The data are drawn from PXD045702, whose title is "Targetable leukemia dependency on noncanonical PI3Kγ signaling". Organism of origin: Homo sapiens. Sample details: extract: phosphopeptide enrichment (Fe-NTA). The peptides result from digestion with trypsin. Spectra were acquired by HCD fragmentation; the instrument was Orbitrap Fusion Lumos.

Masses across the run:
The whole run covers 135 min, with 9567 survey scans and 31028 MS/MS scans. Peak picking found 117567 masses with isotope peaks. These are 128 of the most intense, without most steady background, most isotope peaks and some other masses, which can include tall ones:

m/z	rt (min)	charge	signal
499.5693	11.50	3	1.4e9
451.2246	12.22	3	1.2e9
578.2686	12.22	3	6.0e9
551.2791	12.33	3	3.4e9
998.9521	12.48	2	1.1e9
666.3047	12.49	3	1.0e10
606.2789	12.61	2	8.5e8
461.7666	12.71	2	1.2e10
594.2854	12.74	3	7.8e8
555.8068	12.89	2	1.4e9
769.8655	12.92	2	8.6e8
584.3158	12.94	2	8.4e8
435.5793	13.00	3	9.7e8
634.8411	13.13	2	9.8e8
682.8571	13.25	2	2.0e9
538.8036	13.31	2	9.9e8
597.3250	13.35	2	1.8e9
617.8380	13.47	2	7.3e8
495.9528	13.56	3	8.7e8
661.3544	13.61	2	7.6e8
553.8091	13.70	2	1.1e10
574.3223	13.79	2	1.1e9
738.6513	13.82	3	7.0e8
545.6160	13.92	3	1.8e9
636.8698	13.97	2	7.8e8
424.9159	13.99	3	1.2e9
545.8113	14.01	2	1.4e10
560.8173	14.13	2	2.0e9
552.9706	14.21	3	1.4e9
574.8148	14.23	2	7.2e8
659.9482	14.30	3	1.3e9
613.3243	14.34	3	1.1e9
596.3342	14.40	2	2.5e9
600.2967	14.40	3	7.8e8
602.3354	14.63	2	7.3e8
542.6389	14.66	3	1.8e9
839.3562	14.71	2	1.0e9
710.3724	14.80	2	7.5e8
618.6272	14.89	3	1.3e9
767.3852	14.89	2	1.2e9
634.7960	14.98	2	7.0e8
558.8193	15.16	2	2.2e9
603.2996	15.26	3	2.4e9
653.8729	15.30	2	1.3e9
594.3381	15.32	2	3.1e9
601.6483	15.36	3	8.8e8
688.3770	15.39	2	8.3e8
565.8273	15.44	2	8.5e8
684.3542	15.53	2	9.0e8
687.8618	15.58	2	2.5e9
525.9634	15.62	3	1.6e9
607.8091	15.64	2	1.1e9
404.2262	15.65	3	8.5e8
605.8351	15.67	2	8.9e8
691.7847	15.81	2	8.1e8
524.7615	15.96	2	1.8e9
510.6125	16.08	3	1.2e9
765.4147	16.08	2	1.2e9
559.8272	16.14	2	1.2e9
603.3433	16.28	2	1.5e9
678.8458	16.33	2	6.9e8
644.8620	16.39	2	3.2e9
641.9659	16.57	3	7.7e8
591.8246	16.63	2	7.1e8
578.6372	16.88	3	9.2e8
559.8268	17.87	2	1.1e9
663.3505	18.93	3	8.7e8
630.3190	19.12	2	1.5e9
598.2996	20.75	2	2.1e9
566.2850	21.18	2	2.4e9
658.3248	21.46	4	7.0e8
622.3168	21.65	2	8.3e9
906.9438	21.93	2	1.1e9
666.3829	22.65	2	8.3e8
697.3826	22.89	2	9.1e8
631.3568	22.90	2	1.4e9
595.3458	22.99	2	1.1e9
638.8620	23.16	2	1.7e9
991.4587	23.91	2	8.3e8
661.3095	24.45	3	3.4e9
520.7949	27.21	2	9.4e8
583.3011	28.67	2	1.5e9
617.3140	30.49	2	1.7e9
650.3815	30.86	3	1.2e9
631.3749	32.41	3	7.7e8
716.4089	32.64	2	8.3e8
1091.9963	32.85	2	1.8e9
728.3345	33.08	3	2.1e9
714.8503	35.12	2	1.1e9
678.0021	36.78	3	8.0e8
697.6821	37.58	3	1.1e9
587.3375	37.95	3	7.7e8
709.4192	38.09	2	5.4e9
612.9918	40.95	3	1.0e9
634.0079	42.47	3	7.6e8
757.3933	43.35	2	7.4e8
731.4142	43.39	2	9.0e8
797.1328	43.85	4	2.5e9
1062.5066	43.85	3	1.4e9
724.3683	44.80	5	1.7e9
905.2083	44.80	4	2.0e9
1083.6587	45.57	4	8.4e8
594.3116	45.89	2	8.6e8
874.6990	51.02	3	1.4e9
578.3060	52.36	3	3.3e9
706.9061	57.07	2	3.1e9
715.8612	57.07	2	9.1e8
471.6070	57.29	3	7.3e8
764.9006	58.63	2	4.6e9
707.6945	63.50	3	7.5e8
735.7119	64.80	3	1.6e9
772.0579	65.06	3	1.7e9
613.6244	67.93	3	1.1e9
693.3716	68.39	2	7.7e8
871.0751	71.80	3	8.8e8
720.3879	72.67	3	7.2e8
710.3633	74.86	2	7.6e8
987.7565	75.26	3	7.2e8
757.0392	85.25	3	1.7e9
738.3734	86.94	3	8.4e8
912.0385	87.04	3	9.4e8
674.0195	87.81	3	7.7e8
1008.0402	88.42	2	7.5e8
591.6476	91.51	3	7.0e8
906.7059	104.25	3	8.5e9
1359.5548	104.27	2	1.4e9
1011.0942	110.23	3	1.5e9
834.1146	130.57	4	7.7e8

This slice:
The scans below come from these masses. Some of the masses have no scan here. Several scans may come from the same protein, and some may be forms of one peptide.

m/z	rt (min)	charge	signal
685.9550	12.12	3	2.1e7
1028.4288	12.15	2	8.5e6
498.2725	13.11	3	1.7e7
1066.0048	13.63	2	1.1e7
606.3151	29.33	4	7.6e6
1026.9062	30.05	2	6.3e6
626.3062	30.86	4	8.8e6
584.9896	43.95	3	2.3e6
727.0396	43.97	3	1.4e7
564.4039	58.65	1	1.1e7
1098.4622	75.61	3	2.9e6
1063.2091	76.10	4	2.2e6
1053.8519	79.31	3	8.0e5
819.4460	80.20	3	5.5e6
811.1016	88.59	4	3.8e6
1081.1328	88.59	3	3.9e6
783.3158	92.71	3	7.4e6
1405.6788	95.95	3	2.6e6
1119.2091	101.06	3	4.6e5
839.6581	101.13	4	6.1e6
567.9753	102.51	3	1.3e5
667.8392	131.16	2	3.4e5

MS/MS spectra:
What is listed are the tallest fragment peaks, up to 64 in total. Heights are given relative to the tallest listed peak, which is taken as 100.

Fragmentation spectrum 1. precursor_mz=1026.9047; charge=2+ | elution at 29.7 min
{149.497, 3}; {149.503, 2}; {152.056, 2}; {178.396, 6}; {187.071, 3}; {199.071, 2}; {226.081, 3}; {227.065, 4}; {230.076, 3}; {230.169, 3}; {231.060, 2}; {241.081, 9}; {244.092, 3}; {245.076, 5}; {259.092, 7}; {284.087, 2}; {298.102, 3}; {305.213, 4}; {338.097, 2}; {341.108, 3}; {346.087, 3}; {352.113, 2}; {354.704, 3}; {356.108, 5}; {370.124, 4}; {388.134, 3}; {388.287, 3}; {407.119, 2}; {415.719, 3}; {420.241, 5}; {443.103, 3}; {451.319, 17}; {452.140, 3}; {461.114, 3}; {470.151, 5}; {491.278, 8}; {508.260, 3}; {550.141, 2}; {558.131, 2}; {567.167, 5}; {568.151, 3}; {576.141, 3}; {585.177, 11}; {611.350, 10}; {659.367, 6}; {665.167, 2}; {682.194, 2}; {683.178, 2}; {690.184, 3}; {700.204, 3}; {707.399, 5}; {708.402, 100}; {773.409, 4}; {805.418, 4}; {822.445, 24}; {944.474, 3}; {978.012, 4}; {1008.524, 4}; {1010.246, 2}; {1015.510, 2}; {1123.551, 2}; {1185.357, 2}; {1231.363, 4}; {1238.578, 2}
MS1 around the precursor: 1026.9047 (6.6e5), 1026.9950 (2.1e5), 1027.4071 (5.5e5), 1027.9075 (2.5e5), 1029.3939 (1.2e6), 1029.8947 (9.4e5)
Peptide: unassigned

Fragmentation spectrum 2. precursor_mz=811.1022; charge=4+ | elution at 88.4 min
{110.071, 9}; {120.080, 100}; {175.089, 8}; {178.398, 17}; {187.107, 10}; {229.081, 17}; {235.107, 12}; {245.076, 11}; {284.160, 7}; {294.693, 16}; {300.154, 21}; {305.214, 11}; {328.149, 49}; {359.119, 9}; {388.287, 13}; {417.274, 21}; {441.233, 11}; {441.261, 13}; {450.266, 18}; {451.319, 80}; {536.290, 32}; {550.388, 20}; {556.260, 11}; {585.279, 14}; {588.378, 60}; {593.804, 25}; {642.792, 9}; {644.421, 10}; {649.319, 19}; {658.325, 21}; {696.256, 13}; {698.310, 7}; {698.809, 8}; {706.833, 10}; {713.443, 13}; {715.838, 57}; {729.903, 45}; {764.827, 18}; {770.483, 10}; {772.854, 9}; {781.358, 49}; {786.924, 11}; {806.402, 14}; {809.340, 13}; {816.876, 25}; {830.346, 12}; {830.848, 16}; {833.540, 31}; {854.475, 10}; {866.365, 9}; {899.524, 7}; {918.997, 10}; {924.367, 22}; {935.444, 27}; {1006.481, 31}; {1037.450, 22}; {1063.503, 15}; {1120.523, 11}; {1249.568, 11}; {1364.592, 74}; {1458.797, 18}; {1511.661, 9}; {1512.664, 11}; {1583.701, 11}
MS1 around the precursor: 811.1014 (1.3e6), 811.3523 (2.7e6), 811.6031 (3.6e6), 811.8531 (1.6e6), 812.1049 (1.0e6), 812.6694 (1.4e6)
Peptide: (+42.01)-ADVLDLHEAGGEDFAMDEDGDES(+79.97)IHK(+304.21) (99%)
Protein: RNA-binding protein 8A (RBM8A, Q9Y5S9)
Peak assignments: 451.319 y1+ | 588.378 y2+ | 294.693 y2++ | 585.279 y7++ | 642.792 y8++ | 764.827 y10++ | 830.346 y11++ | 229.081 b2+ | 328.149 b3+ | 441.233 b4+ | 556.260 b5+ | 806.402 b7+ | 935.444 b8+ | 1006.481 b9+ | 1063.503 b10+ | 1120.523 b11+ | 1249.568 b12+ | 1364.592 b13+ | 1511.661 b14+ | 770.483 y4-H3PO4+ | 899.524 y5-H3PO4+ | 450.266 y5-H3PO4++ | 536.290 y7-H3PO4++ | 593.804 y8-H3PO4++ | 658.325 y9-H3PO4++ | 698.310 y9-H2O++ | 715.838 y10-H3PO4++ | 781.358 y11-H3PO4++ | 816.876 y12-H3PO4++ | 300.154 a3+ | 245.076 int ED | 359.119 int GGED | 110.071 immonium H | 120.080 immonium F | 305.214 intact tag | 698.809 y9-H2O++ 13C | 830.848 y11++ 13C | 1512.664 b14+ 13C

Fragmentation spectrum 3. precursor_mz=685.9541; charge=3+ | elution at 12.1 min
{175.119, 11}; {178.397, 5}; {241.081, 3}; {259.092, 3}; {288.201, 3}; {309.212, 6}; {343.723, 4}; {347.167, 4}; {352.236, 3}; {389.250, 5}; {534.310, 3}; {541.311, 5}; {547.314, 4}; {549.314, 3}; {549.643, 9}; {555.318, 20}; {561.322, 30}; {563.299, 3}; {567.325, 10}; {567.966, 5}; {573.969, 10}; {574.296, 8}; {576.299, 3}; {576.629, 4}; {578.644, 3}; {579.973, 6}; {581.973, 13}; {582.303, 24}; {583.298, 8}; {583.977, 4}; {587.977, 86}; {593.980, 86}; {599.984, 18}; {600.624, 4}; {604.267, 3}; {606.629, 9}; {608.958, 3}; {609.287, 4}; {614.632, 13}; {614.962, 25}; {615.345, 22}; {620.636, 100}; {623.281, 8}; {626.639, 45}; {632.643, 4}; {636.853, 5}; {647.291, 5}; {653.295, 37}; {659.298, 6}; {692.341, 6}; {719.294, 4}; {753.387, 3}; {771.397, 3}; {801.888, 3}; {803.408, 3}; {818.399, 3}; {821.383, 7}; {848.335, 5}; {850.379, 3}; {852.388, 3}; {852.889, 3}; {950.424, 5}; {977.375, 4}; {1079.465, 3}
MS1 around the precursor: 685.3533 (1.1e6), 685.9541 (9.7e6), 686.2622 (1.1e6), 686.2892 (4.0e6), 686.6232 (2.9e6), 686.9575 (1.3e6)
Peptide: (+304.21)-EEEEEEEEDQEGDR (90%)
Protein: Periodic tryptophan protein 2 homolog (PWP2, Q15269)
Peak assignments: 175.119 y1+ | 347.167 y3+ | 604.267 y5+ | 719.294 y6+ | 848.335 y7+ | 977.375 y8+ | 563.299 b2+ | 692.341 b3+ | 821.383 b4+ | 950.424 b5+ | 1079.465 b6+

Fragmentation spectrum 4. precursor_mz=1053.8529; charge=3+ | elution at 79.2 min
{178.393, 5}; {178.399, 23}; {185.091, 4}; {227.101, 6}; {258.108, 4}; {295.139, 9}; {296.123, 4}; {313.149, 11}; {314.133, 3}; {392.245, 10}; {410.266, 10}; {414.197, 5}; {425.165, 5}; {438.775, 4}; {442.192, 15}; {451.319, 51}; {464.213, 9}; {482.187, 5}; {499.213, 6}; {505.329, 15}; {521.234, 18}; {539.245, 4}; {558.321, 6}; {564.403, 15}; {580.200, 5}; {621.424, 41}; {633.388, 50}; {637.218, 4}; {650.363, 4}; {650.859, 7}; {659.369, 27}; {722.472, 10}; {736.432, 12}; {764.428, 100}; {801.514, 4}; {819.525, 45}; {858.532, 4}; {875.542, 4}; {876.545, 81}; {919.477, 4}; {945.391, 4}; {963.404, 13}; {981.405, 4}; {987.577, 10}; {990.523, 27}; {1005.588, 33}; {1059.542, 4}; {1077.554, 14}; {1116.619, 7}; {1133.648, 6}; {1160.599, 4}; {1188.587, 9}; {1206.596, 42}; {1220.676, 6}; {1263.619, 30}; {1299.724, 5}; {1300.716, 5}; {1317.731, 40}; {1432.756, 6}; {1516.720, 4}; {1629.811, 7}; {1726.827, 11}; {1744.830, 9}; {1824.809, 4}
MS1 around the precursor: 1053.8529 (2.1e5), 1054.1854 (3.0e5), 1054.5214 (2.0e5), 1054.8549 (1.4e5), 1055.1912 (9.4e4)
Peptide: (+304.21)-SLQMPESEGPS(+79.97)SLDPSQEGPTGLK(+304.21) (55%); else (+304.21)-SLQMPESEGPSS(+79.97)LDPSQEGPTGLK(+304.21) (40%)
The peaks do not settle the modification site.
Protein: Sequestosome-1 (SQSTM1, Q13501)
Peak assignments for the leading candidate: 451.319 y1+ | 564.403 y2+ | 621.424 y3+ | 722.472 y4+ | 819.525 y5+ | 410.266 y5++ | 876.545 y6+ | 438.775 y6++ | 1005.588 y7+ | 1133.648 y8+ | 1220.676 y9+ | 1317.731 y10+ | 659.369 y10++ | 1432.756 y11+ | 392.245 b1+ | 505.329 b2+ | 633.388 b3+ | 764.428 b4+ | 990.523 b6+ | 1077.554 b7+ | 1206.596 b8+ | 1263.619 b9+ | 801.514 y5-H2O+ | 858.532 y6-H2O+ | 987.577 y7-H2O+ | 1116.619 y8-NH3+ | 558.321 y8-H2O++ | 1299.724 y10-H2O+ | 650.363 y10-H2O++ | 650.859 y10-NH3++ | 1059.542 b7-H2O+ | 1188.587 b8-H2O+ | 1516.720 b12-H3PO4+ | 1629.811 b13-H3PO4+ | 1744.830 b14-H3PO4+ | 1824.809 b14-H2O+ | 736.432 a4+ | 185.091 int PS | 227.101 int PE | 258.108 int QE | 295.139 int PSQ-H2O | 296.123 int PES-H2O | 313.149 int PSQ | 314.133 int PES | 442.192 int PSQE | 499.213 int PSQEG | 580.200 int PS(+79.97)SLD

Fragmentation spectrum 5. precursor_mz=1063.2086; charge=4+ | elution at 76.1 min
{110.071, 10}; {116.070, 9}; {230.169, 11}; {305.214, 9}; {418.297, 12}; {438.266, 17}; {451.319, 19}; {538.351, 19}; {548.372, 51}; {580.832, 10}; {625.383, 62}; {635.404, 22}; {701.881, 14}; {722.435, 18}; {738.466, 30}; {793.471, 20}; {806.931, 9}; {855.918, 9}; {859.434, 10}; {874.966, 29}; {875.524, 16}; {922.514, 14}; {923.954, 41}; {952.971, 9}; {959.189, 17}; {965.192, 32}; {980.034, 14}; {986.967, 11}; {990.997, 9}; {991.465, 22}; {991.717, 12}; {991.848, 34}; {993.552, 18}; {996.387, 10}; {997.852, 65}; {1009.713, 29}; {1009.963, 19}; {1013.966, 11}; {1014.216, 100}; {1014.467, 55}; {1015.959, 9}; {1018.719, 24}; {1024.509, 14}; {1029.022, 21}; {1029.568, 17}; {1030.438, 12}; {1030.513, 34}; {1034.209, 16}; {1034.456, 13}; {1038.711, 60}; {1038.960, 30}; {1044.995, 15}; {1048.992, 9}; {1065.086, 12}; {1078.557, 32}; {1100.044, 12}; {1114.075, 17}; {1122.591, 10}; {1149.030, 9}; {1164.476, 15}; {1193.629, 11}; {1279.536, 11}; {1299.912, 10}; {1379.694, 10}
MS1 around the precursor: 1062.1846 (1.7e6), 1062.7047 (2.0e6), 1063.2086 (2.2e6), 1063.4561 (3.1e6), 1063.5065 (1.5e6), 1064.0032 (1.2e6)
Peptide: (+304.21)-IALESEGRPEEQMES(+79.97)DNC(+57.02)S(+79.97)GGDDDWTHLSSK(+304.21) isolated at M+2 (50%); else (+304.21)-IALES(+79.97)EGRPEEQMESDNC(+57.02)S(+79.97)GGDDDWTHLSSK(+304.21) isolated at M+2 (15%); else (+304.21)-IALES(+79.97)EGRPEEQMES(+79.97)DNC(+57.02)SGGDDDWTHLSSK(+304.21) isolated at M+2 (10%); else (+304.21)-IALESEGRPEEQMES(+79.97)DNC(+57.02)SGGDDDWT(+79.97)HLSSK(+304.21) isolated at M+2 (5%)
The peaks do not settle the modification site.
Protein: Sequestosome-1 (SQSTM1, Q13501), if the peptide is right
Peak assignments for the leading candidate: 451.319 y1+ | 538.351 y2+ | 625.383 y3+ | 738.466 y4+ | 875.524 y5+ | 438.266 y5++ | 418.297 b1+ | 580.832 b8++ | 110.071 immonium H | 305.214 intact tag

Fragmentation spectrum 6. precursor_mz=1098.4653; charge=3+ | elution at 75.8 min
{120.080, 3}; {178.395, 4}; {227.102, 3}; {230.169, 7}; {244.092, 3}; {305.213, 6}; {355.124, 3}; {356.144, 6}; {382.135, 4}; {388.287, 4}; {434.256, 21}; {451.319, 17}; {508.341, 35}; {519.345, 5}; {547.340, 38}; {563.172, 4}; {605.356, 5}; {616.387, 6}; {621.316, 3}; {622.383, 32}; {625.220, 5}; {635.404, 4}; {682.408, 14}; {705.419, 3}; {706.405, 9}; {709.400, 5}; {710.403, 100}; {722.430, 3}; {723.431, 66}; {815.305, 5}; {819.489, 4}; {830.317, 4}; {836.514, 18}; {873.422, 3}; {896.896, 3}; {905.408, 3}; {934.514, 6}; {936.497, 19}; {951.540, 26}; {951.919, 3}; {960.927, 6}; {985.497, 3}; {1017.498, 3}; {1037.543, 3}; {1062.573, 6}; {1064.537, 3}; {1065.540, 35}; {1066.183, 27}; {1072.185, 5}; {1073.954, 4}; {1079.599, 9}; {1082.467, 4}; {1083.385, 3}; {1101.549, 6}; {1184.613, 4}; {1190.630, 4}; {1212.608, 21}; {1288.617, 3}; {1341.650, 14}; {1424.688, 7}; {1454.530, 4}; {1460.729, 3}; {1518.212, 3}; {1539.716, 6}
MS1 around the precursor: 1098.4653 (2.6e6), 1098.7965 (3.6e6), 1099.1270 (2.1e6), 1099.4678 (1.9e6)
Peptide: (+304.21)-ELYPEEFET(+79.97)DS(+79.97)S(+79.97)DQQDITNGK(+304.21) (95%)
Protein: Isoform 2 of Uncharacterized protein NKAPD1 (NKAPD1, Q6ZUT1-2)
Peak assignments: 451.319 y1+ | 508.341 y2+ | 622.383 y3+ | 723.431 y4+ | 836.514 y5+ | 951.540 y6+ | 1079.599 y7+ | 434.256 b1+ | 547.340 b2+ | 710.403 b3+ | 936.497 b5+ | 1065.540 b6+ | 1212.608 b7+ | 1341.650 b8+ | 605.356 y3-NH3+ | 705.419 y4-H2O+ | 706.405 y4-NH3+ | 819.489 y5-NH3+ | 934.514 y6-NH3+ | 1062.573 y7-NH3+ | 1190.630 y8-NH3+ | 1424.688 b9-H3PO4+ | 1539.716 b10-H3PO4+ | 519.345 a2+ | 682.408 a3+ | 1037.543 a6+ | 1184.613 a7+ | 227.102 int PE | 244.092 int DQ | 356.144 int PEE | 120.080 immonium F | 305.213 intact tag

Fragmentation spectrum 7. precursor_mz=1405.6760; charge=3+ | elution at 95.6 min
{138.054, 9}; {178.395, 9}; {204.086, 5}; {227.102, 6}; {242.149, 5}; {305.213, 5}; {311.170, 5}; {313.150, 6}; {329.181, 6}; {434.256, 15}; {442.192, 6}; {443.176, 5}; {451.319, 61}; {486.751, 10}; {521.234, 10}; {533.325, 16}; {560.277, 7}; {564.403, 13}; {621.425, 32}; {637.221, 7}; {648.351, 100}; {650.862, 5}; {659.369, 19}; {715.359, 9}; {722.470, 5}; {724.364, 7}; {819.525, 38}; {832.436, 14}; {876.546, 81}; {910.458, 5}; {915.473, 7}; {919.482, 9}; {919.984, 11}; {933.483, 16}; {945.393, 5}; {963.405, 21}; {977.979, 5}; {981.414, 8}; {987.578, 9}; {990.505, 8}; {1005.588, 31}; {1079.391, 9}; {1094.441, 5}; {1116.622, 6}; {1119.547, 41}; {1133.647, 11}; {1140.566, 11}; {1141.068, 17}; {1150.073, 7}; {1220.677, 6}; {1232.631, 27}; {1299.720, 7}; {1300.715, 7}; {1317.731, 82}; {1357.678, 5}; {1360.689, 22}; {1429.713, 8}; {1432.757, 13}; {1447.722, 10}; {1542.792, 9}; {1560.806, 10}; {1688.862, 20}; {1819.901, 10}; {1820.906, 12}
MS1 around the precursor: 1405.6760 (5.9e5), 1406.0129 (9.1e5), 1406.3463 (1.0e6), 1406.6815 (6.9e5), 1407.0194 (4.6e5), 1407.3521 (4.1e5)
Peptide: (+304.21)-EVDPSTGELQSLQMPESEGPS(+79.97)SLDPSQEGPTGLK(+304.21) (35%); else (+304.21)-EVDPSTGELQSLQMPES(+79.97)EGPSSLDPSQEGPTGLK(+304.21) (35%); else (+304.21)-EVDPSTGELQSLQMPESEGPSS(+79.97)LDPSQEGPTGLK(+304.21) (25%)
The peaks do not settle the modification site.
Protein: Sequestosome-1 (SQSTM1, Q13501)
Peak assignments for the leading candidate: 451.319 y1+ | 564.403 y2+ | 621.425 y3+ | 722.470 y4+ | 819.525 y5+ | 876.546 y6+ | 1005.588 y7+ | 1133.647 y8+ | 1220.677 y9+ | 1317.731 y10+ | 659.369 y10++ | 1432.757 y11+ | 434.256 b1+ | 533.325 b2+ | 648.351 b3+ | 832.436 b5+ | 933.483 b6+ | 990.505 b7+ | 1119.547 b8+ | 1232.631 b9+ | 1360.689 b10+ | 1447.722 b11+ | 1560.806 b12+ | 1688.862 b13+ | 1819.901 b14+ | 987.578 y7-H2O+ | 1116.622 y8-NH3+ | 1299.720 y10-H2O+ | 1300.715 y10-NH3+ | 650.862 y10-NH3++ | 915.473 b6-H2O+ | 1429.713 b11-H2O+ | 1542.792 b12-H2O+ | 227.102 int PE | 242.149 int LQ | 311.170 int LQS-H2O | 313.150 int PSQ | 329.181 int LQS | 442.192 int PSQE | 443.176 int PESE | 305.213 intact tag | 1820.906 b14+ 13C

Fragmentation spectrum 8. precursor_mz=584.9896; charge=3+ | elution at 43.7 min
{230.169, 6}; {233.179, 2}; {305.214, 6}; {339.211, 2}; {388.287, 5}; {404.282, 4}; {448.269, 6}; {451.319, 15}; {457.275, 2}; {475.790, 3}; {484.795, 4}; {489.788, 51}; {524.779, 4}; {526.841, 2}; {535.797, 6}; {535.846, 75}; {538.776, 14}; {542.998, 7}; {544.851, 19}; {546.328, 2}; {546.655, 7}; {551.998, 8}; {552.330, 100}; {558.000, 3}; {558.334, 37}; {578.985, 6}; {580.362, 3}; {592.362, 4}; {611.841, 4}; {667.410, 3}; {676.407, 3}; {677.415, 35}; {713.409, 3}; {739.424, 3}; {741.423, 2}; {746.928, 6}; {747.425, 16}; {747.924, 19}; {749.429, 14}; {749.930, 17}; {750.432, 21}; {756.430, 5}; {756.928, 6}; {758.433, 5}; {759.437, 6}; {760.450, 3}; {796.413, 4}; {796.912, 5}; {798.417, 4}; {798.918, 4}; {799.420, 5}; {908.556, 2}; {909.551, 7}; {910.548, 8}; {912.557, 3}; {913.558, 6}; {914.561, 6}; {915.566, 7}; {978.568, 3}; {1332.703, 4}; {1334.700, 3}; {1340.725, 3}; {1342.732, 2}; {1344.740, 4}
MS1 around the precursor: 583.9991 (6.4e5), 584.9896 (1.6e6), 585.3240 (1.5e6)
Peptide: (+304.21)-SSIFRT(+79.97)PEK(+304.21) (99%)
Protein: Centrosomal protein of 135 kDa (CEP135, Q66GS9)
Peak assignments: 451.319 y1+ | 580.362 y2+ | 677.415 y3+ | 339.211 y3++ | 592.362 b3+ | 739.424 b4+ | 448.269 b5++ | 538.776 b6++ | 760.450 y4-H3PO4+ | 978.568 b6-H3PO4+ | 489.788 b6-H3PO4++ | 552.330 precursor-H3PO4+++ | 578.985 precursor-H2O+++ | 305.214 intact tag

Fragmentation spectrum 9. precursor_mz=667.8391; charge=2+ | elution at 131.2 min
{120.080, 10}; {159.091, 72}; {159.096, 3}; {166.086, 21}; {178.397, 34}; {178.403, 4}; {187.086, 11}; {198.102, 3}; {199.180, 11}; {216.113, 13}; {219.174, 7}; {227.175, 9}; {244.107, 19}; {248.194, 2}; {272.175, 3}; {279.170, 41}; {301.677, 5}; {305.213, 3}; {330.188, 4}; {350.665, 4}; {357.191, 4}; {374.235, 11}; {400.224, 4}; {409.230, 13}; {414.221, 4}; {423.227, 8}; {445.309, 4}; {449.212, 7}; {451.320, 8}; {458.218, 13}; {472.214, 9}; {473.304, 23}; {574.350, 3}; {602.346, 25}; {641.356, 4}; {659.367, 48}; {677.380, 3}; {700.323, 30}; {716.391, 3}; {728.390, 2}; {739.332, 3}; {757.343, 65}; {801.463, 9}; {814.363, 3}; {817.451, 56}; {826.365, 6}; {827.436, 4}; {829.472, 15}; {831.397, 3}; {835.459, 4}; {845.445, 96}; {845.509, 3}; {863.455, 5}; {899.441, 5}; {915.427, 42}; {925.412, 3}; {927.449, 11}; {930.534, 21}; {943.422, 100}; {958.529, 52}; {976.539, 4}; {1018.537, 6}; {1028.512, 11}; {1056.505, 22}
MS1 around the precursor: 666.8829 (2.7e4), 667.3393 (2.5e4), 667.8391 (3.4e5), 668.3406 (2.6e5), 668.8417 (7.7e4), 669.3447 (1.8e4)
Peptide: (+304.21)-S(+79.97)VEGWILF (99%)
Protein: RNA-binding protein 8A (RBM8A, Q9Y5S9)
Peak assignments: 166.086 y1+ | 279.170 y2+ | 472.214 b1+ | 700.323 b3+ | 757.343 b4+ | 943.422 b5+ | 1056.505 b6+ | 473.304 b2-H3PO4+ | 602.346 b3-H3PO4+ | 659.367 b4-H3PO4+ | 739.332 b4-H2O+ | 845.445 b5-H3PO4+ | 925.412 b5-H2O+ | 958.529 b6-H3PO4+ | 915.427 a5+ | 1028.512 a6+ | 199.180 int IL-CO | 216.113 int GW-CO | 227.175 int IL | 244.107 int GW | 357.191 int GWI | 120.080 immonium F | 159.091 immonium W | 305.213 intact tag

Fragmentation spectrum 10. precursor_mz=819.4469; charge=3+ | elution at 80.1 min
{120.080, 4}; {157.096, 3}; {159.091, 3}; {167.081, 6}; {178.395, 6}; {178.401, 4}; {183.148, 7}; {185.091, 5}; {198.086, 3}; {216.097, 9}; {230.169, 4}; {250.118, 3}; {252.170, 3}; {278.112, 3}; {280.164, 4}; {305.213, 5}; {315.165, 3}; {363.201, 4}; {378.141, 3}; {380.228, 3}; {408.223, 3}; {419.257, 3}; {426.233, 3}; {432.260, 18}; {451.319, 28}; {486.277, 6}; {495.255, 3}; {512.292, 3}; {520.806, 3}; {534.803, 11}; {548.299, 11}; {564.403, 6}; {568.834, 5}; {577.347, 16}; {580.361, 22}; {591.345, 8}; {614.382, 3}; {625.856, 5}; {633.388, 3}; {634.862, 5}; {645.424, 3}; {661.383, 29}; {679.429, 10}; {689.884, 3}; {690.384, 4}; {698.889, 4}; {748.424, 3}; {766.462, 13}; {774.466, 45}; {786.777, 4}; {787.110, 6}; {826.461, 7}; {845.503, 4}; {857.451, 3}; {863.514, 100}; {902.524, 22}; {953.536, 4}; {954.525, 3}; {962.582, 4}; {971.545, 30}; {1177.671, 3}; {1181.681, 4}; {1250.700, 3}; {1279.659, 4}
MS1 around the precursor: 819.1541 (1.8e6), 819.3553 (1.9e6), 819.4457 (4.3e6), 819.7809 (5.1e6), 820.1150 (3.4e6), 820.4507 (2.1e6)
Peptide: (+304.21)-NEIIQS(+79.97)PISQVPSVEK(+304.21) (99%)
Protein: Zinc finger FYVE domain-containing protein 16 (ZFYVE16, Q7Z3T8)
Peak assignments: 451.319 y1+ | 580.361 y2+ | 679.429 y3+ | 766.462 y4+ | 863.514 y5+ | 432.260 y5++ | 962.582 y6+ | 1177.671 y8+ | 419.257 b1+ | 548.299 b2+ | 661.383 b3+ | 774.466 b4+ | 902.524 b5+ | 1279.659 b8+ | 845.503 y5-H2O+ | 971.545 b6-H3PO4+ | 1181.681 b8-H3PO4+ | 633.388 a3+ | 157.096 int PS-CO | 167.081 int PS-H2O | 185.091 int PS | 198.086 int SQ-H2O | 216.097 int SQ | 315.165 int SQV | 378.141 int S(+79.97)PI | 426.233 int PISQ | 305.213 intact tag

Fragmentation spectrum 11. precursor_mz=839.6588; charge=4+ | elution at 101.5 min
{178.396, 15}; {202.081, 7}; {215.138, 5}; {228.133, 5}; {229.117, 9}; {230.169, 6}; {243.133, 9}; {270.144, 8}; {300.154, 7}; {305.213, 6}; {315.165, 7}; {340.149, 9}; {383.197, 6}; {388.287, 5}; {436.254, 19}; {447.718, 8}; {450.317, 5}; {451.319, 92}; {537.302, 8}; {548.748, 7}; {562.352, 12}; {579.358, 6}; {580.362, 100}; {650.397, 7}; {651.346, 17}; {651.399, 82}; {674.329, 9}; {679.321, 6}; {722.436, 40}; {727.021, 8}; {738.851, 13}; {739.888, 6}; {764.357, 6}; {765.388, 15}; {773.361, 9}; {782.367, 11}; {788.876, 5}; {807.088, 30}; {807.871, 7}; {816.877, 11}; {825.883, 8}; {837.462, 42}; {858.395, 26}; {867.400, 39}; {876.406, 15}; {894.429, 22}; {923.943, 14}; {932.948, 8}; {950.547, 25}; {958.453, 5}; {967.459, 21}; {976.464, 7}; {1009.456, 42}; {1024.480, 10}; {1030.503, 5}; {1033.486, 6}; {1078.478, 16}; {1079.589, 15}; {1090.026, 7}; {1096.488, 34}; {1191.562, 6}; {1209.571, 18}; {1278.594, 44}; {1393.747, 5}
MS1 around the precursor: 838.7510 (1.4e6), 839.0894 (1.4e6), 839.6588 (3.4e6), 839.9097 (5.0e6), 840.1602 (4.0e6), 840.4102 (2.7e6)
Peptide: (+304.21)-MTNNEDSLS(+79.97)PTSSTLSNLELDAAEK(+304.21) (85%); else (+304.21)-MTNNEDSLSPT(+79.97)SSTLSNLELDAAEK(+304.21) (10%); else (+304.21)-MTNNEDSLSPTS(+79.97)STLSNLELDAAEK(+304.21) (5%)
The peaks do not settle the modification site.
Protein: Myocardin-related transcription factor B (MRTFB, Q9ULH7)
Peak assignments for the leading candidate: 451.319 y1+ | 580.362 y2+ | 651.399 y3+ | 722.436 y4+ | 837.462 y5+ | 950.547 y6+ | 1079.589 y7+ | 1393.747 y10+ | 436.254 b1+ | 537.302 b2+ | 651.346 b3+ | 765.388 b4+ | 894.429 b5+ | 1009.456 b6+ | 1096.488 b7+ | 1209.571 b8+ | 562.352 y2-H2O+ | 1078.478 b7-H2O+ | 1191.562 b8-H2O+ | 1278.594 b9-H3PO4+ | 202.081 int SN | 215.138 int TL | 228.133 int NL | 229.117 int LD | 243.133 int LE | 300.154 int LDA | 315.165 int LSN | 305.213 intact tag

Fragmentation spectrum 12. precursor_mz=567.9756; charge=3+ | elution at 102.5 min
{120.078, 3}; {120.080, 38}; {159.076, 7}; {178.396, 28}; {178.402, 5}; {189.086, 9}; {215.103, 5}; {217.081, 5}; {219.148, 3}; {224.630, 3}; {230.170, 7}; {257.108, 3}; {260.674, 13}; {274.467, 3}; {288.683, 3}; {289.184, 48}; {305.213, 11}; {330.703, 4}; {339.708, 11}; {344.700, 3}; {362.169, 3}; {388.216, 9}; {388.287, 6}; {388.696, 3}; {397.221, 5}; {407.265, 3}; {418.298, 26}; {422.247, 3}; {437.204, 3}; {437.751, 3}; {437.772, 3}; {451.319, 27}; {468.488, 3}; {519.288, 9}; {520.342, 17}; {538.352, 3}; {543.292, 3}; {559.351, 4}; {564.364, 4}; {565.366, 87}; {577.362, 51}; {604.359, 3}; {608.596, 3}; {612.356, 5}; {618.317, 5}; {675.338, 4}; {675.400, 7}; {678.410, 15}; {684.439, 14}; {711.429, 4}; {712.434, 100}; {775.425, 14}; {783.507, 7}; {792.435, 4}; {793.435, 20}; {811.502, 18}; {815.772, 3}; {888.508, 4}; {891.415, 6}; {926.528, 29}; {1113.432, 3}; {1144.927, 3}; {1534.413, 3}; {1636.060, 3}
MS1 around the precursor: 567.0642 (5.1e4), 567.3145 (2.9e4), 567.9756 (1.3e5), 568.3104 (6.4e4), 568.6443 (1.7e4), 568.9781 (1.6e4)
Peptide: (+304.21)-LFFVDTGS(+79.97)K(+304.21) (99%)
Protein: Ribosome biogenesis protein NOP53 (NOP53, Q9NZM5)
Peak assignments: 451.319 y1+ | 618.317 y2+ | 675.338 y3+ | 388.696 y4++ | 891.415 y5+ | 418.298 b1+ | 565.366 b2+ | 712.434 b3+ | 811.502 b4+ | 926.528 b5+ | 520.342 y2-H3PO4+ | 260.674 y2-H3PO4++ | 577.362 y3-H3PO4+ | 289.184 y3-H3PO4++ | 678.410 y4-H3PO4+ | 339.708 y4-H3PO4++ | 793.435 y5-H3PO4+ | 397.221 y5-H3PO4++ | 437.204 y5-H2O++ | 684.439 a3+ | 783.507 a4+ | 159.076 int TG | 189.086 int DT-CO | 215.103 int VD | 217.081 int DT | 362.169 int FVD | 120.080 immonium F | 305.213 intact tag

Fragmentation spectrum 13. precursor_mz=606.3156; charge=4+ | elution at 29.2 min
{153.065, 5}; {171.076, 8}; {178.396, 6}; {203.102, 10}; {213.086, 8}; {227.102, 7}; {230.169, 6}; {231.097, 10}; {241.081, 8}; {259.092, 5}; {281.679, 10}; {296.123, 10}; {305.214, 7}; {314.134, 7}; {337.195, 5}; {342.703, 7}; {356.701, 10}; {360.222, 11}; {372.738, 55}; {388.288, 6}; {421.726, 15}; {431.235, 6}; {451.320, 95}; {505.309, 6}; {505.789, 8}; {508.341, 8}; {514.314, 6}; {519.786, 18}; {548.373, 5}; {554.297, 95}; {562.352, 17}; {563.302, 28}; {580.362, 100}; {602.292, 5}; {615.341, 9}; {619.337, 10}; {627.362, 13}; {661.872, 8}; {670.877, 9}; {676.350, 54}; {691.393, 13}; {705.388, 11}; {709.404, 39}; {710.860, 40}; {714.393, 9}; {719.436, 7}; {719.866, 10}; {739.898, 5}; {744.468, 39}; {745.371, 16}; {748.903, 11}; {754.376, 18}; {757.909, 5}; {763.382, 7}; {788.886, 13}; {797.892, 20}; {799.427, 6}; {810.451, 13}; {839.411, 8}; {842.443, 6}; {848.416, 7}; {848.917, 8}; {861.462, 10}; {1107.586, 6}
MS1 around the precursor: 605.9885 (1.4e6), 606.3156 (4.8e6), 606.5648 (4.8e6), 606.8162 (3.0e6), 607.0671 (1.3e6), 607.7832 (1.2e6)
Peptide: (+304.21)-SRLT(+79.97)PVSPESSSTEEK(+304.21) (60%); else (+304.21)-S(+79.97)RLTPVSPESSSTEEK(+304.21) (40%)
The peaks do not settle the modification site.
Protein: Sequestosome-1 (SQSTM1, Q13501)
Peak assignments for the leading candidate: 451.320 y1+ | 580.362 y2+ | 709.404 y3+ | 810.451 y4+ | 842.443 b4+ | 421.726 b4++ | 519.786 b6++ | 563.302 b7++ | 676.350 b9++ | 719.866 b10++ | 763.382 b11++ | 562.352 y2-H2O+ | 281.679 y2-H2O++ | 691.393 y3-H2O+ | 744.468 b4-H3PO4+ | 372.738 b4-H3PO4++ | 1107.586 b7-H2O+ | 514.314 b7-H3PO4++ | 554.297 b7-H2O++ | 627.362 b9-H3PO4++ | 670.877 b10-H3PO4++ | 710.860 b10-H2O++ | 714.393 b11-H3PO4++ | 754.376 b11-H2O++ | 757.909 b12-H3PO4++ | 797.892 b12-H2O++ | 848.416 b13-H2O++ | 203.102 int TE-CO | 213.086 int TE-H2O | 227.102 int PE | 231.097 int TE | 241.081 int EE-H2O | 259.092 int EE | 296.123 int SPE-H2O | 314.134 int SPE | 305.214 intact tag | 848.917 b13-H2O++ 13C

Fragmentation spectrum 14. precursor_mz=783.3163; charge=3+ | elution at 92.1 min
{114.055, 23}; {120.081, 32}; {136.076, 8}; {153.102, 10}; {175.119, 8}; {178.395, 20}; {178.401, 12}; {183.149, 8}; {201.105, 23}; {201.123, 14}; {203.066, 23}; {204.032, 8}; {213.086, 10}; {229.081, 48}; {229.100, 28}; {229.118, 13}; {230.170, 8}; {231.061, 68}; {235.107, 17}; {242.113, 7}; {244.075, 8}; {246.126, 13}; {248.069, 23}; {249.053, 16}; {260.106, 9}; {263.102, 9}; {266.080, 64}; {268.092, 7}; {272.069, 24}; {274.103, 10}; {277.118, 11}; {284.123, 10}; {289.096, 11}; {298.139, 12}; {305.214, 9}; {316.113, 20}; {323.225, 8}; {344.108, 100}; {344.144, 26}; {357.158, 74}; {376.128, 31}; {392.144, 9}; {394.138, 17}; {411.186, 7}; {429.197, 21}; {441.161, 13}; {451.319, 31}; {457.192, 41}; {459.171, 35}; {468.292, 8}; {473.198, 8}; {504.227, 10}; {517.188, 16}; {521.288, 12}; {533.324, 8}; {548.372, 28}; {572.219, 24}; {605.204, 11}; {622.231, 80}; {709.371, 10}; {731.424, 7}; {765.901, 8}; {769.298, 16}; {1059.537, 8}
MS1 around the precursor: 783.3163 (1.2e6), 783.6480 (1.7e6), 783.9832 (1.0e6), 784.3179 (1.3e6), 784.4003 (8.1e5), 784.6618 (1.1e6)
Peptide: unidentified

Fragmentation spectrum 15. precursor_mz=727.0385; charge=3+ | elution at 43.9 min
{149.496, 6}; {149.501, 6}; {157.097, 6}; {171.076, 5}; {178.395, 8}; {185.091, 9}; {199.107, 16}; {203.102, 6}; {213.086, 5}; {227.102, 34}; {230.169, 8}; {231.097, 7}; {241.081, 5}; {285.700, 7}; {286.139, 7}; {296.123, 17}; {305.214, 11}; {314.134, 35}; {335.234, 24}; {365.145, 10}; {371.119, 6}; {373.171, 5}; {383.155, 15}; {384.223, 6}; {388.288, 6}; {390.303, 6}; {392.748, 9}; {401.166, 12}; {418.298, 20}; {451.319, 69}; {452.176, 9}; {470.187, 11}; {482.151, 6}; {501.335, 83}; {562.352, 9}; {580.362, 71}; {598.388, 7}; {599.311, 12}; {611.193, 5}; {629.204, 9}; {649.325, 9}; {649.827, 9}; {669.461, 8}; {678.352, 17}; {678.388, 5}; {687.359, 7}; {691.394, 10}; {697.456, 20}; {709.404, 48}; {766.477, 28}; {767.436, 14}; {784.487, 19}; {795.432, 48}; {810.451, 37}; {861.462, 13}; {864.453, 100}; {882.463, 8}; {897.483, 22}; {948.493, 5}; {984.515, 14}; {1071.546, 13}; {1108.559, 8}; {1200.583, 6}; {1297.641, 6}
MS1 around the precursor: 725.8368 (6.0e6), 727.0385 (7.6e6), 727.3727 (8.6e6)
Peptide: (+304.21)-LT(+79.97)PVSPESSSTEEK(+304.21) (99%)
Protein: Sequestosome-1 (SQSTM1, Q13501)
Peak assignments: 451.319 y1+ | 580.362 y2+ | 709.404 y3+ | 810.451 y4+ | 897.483 y5+ | 984.515 y6+ | 1071.546 y7+ | 1200.583 y8+ | 1297.641 y9+ | 649.325 y9++ | 418.298 b1+ | 599.311 b2+ | 795.432 b4+ | 882.463 b5+ | 1108.559 b7+ | 562.352 y2-H2O+ | 691.394 y3-H2O+ | 501.335 b2-H3PO4+ | 598.388 b3-H3PO4+ | 678.352 b3-H2O+ | 697.456 b4-H3PO4+ | 784.487 b5-H3PO4+ | 864.453 b5-H2O+ | 390.303 a1+ | 767.436 a4+ | 157.097 int SP-CO | 185.091 int SP | 199.107 int PE-CO | 203.102 int TE-CO | 213.086 int TE-H2O | 227.102 int PE | 231.097 int TE | 296.123 int SPE-H2O | 314.134 int SPE | 401.166 int SPES | 305.214 intact tag | 649.827 y9++ 13C

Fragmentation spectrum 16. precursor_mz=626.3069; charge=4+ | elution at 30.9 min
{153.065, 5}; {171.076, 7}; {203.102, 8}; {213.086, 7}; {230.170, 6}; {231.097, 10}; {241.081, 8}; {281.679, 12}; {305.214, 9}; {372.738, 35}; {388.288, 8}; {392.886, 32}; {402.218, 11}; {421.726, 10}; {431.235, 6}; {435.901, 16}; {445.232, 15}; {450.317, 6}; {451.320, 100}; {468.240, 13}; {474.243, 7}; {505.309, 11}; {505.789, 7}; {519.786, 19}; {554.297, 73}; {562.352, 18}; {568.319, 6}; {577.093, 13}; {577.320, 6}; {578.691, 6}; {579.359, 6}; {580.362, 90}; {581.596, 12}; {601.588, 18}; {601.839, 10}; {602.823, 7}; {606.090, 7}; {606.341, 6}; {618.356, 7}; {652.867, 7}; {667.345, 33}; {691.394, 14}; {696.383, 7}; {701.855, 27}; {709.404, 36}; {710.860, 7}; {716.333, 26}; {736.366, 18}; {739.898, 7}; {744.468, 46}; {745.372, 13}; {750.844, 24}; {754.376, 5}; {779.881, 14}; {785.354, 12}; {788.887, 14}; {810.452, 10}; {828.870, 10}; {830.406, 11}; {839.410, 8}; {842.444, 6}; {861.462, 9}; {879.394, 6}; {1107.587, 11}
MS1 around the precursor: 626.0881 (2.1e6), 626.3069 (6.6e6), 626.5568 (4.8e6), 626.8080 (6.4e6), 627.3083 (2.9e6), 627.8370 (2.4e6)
Compared with scan 15, this peptide measures about 323.10 Da heavier. Recurring here: that scan's y1+, y2+, y3+ and y4+.
Peptide: (+304.21)-SRLT(+79.97)PVS(+79.97)PESSSTEEK(+304.21) (60%); else (+304.21)-S(+79.97)RLTPVS(+79.97)PESSSTEEK(+304.21) (35%)
The peaks do not settle the modification site.
Protein: Sequestosome-1 (SQSTM1, Q13501)
Peak assignments for the leading candidate: 451.320 y1+ | 580.362 y2+ | 709.404 y3+ | 810.452 y4+ | 842.444 b4+ | 421.726 b4++ | 519.786 b6++ | 716.333 b9++ | 562.352 y2-H2O+ | 281.679 y2-H2O++ | 691.394 y3-H2O+ | 744.468 b4-H3PO4+ | 372.738 b4-H3PO4++ | 1107.587 b7-H3PO4+ | 554.297 b7-H3PO4++ | 602.823 b8-H3PO4++ | 667.345 b9-H3PO4++ | 710.860 b10-H3PO4++ | 750.844 b10-H2O++ | 754.376 b11-H3PO4++ | 203.102 int TE-CO | 213.086 int TE-H2O | 231.097 int TE | 305.214 intact tag

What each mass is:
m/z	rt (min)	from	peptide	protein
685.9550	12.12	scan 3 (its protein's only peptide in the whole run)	(+304.21)-EEEEEEEEDQEGDR	PWP2 (rests on one peptide)
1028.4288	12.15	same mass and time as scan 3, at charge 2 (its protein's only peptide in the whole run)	(+304.21)-EEEEEEEEDQEGDR	PWP2 (rests on one peptide)
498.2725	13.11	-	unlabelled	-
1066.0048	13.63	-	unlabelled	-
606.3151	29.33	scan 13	(+304.21)-SRLT(+79.97)PVSPESSSTEEK(+304.21) (site uncertain)	SQSTM1
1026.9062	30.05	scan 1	unlabelled	-
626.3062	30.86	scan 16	(+304.21)-SRLT(+79.97)PVS(+79.97)PESSSTEEK(+304.21) (site uncertain)	SQSTM1
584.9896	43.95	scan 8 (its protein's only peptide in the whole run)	(+304.21)-SSIFRT(+79.97)PEK(+304.21)	CEP135 (rests on one peptide)
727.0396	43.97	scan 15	(+304.21)-LT(+79.97)PVSPESSSTEEK(+304.21)	SQSTM1
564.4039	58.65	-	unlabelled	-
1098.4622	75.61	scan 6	(+304.21)-ELYPEEFET(+79.97)DS(+79.97)S(+79.97)DQQDITNGK(+304.21)	NKAPD1
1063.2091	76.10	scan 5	(+304.21)-IALESEGRPEEQMES(+79.97)DNC(+57.02)S(+79.97)GGDDDWTHLSSK(+304.21) isolated at M+2 (uncertain)	SQSTM1, if the peptide is right
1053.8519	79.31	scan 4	(+304.21)-SLQMPESEGPS(+79.97)SLDPSQEGPTGLK(+304.21) (site uncertain)	SQSTM1
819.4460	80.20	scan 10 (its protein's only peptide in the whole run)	(+304.21)-NEIIQS(+79.97)PISQVPSVEK(+304.21)	ZFYVE16 (rests on one peptide)
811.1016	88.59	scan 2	(+42.01)-ADVLDLHEAGGEDFAMDEDGDES(+79.97)IHK(+304.21)	RBM8A
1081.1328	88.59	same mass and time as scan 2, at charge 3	(+42.01)-ADVLDLHEAGGEDFAMDEDGDES(+79.97)IHK(+304.21)	RBM8A
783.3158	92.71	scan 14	unlabelled	-
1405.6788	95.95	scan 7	(+304.21)-EVDPSTGELQSLQMPESEGPS(+79.97)SLDPSQEGPTGLK(+304.21) (site uncertain)	SQSTM1
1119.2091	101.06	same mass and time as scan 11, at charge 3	(+304.21)-MTNNEDSLS(+79.97)PTSSTLSNLELDAAEK(+304.21) (site uncertain)	MRTFB
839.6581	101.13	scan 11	(+304.21)-MTNNEDSLS(+79.97)PTSSTLSNLELDAAEK(+304.21) (site uncertain)	MRTFB
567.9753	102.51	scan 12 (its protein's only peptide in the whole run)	(+304.21)-LFFVDTGS(+79.97)K(+304.21)	NOP53 (rests on one peptide)
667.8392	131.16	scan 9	(+304.21)-S(+79.97)VEGWILF	RBM8A

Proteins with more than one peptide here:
- Scans 2 and 9: 2 peptides of RNA-binding protein 8A (RBM8A, Q9Y5S9). These scans cover residues 2-27 and 69-76 of its 174 residues.
- Scans 4, 7, 13, 15 and 16: 4 peptides of Sequestosome-1 (SQSTM1, Q13501). These scans cover residues 266-281 and 345-378 of its 440 residues. Scan 5 may belong here too.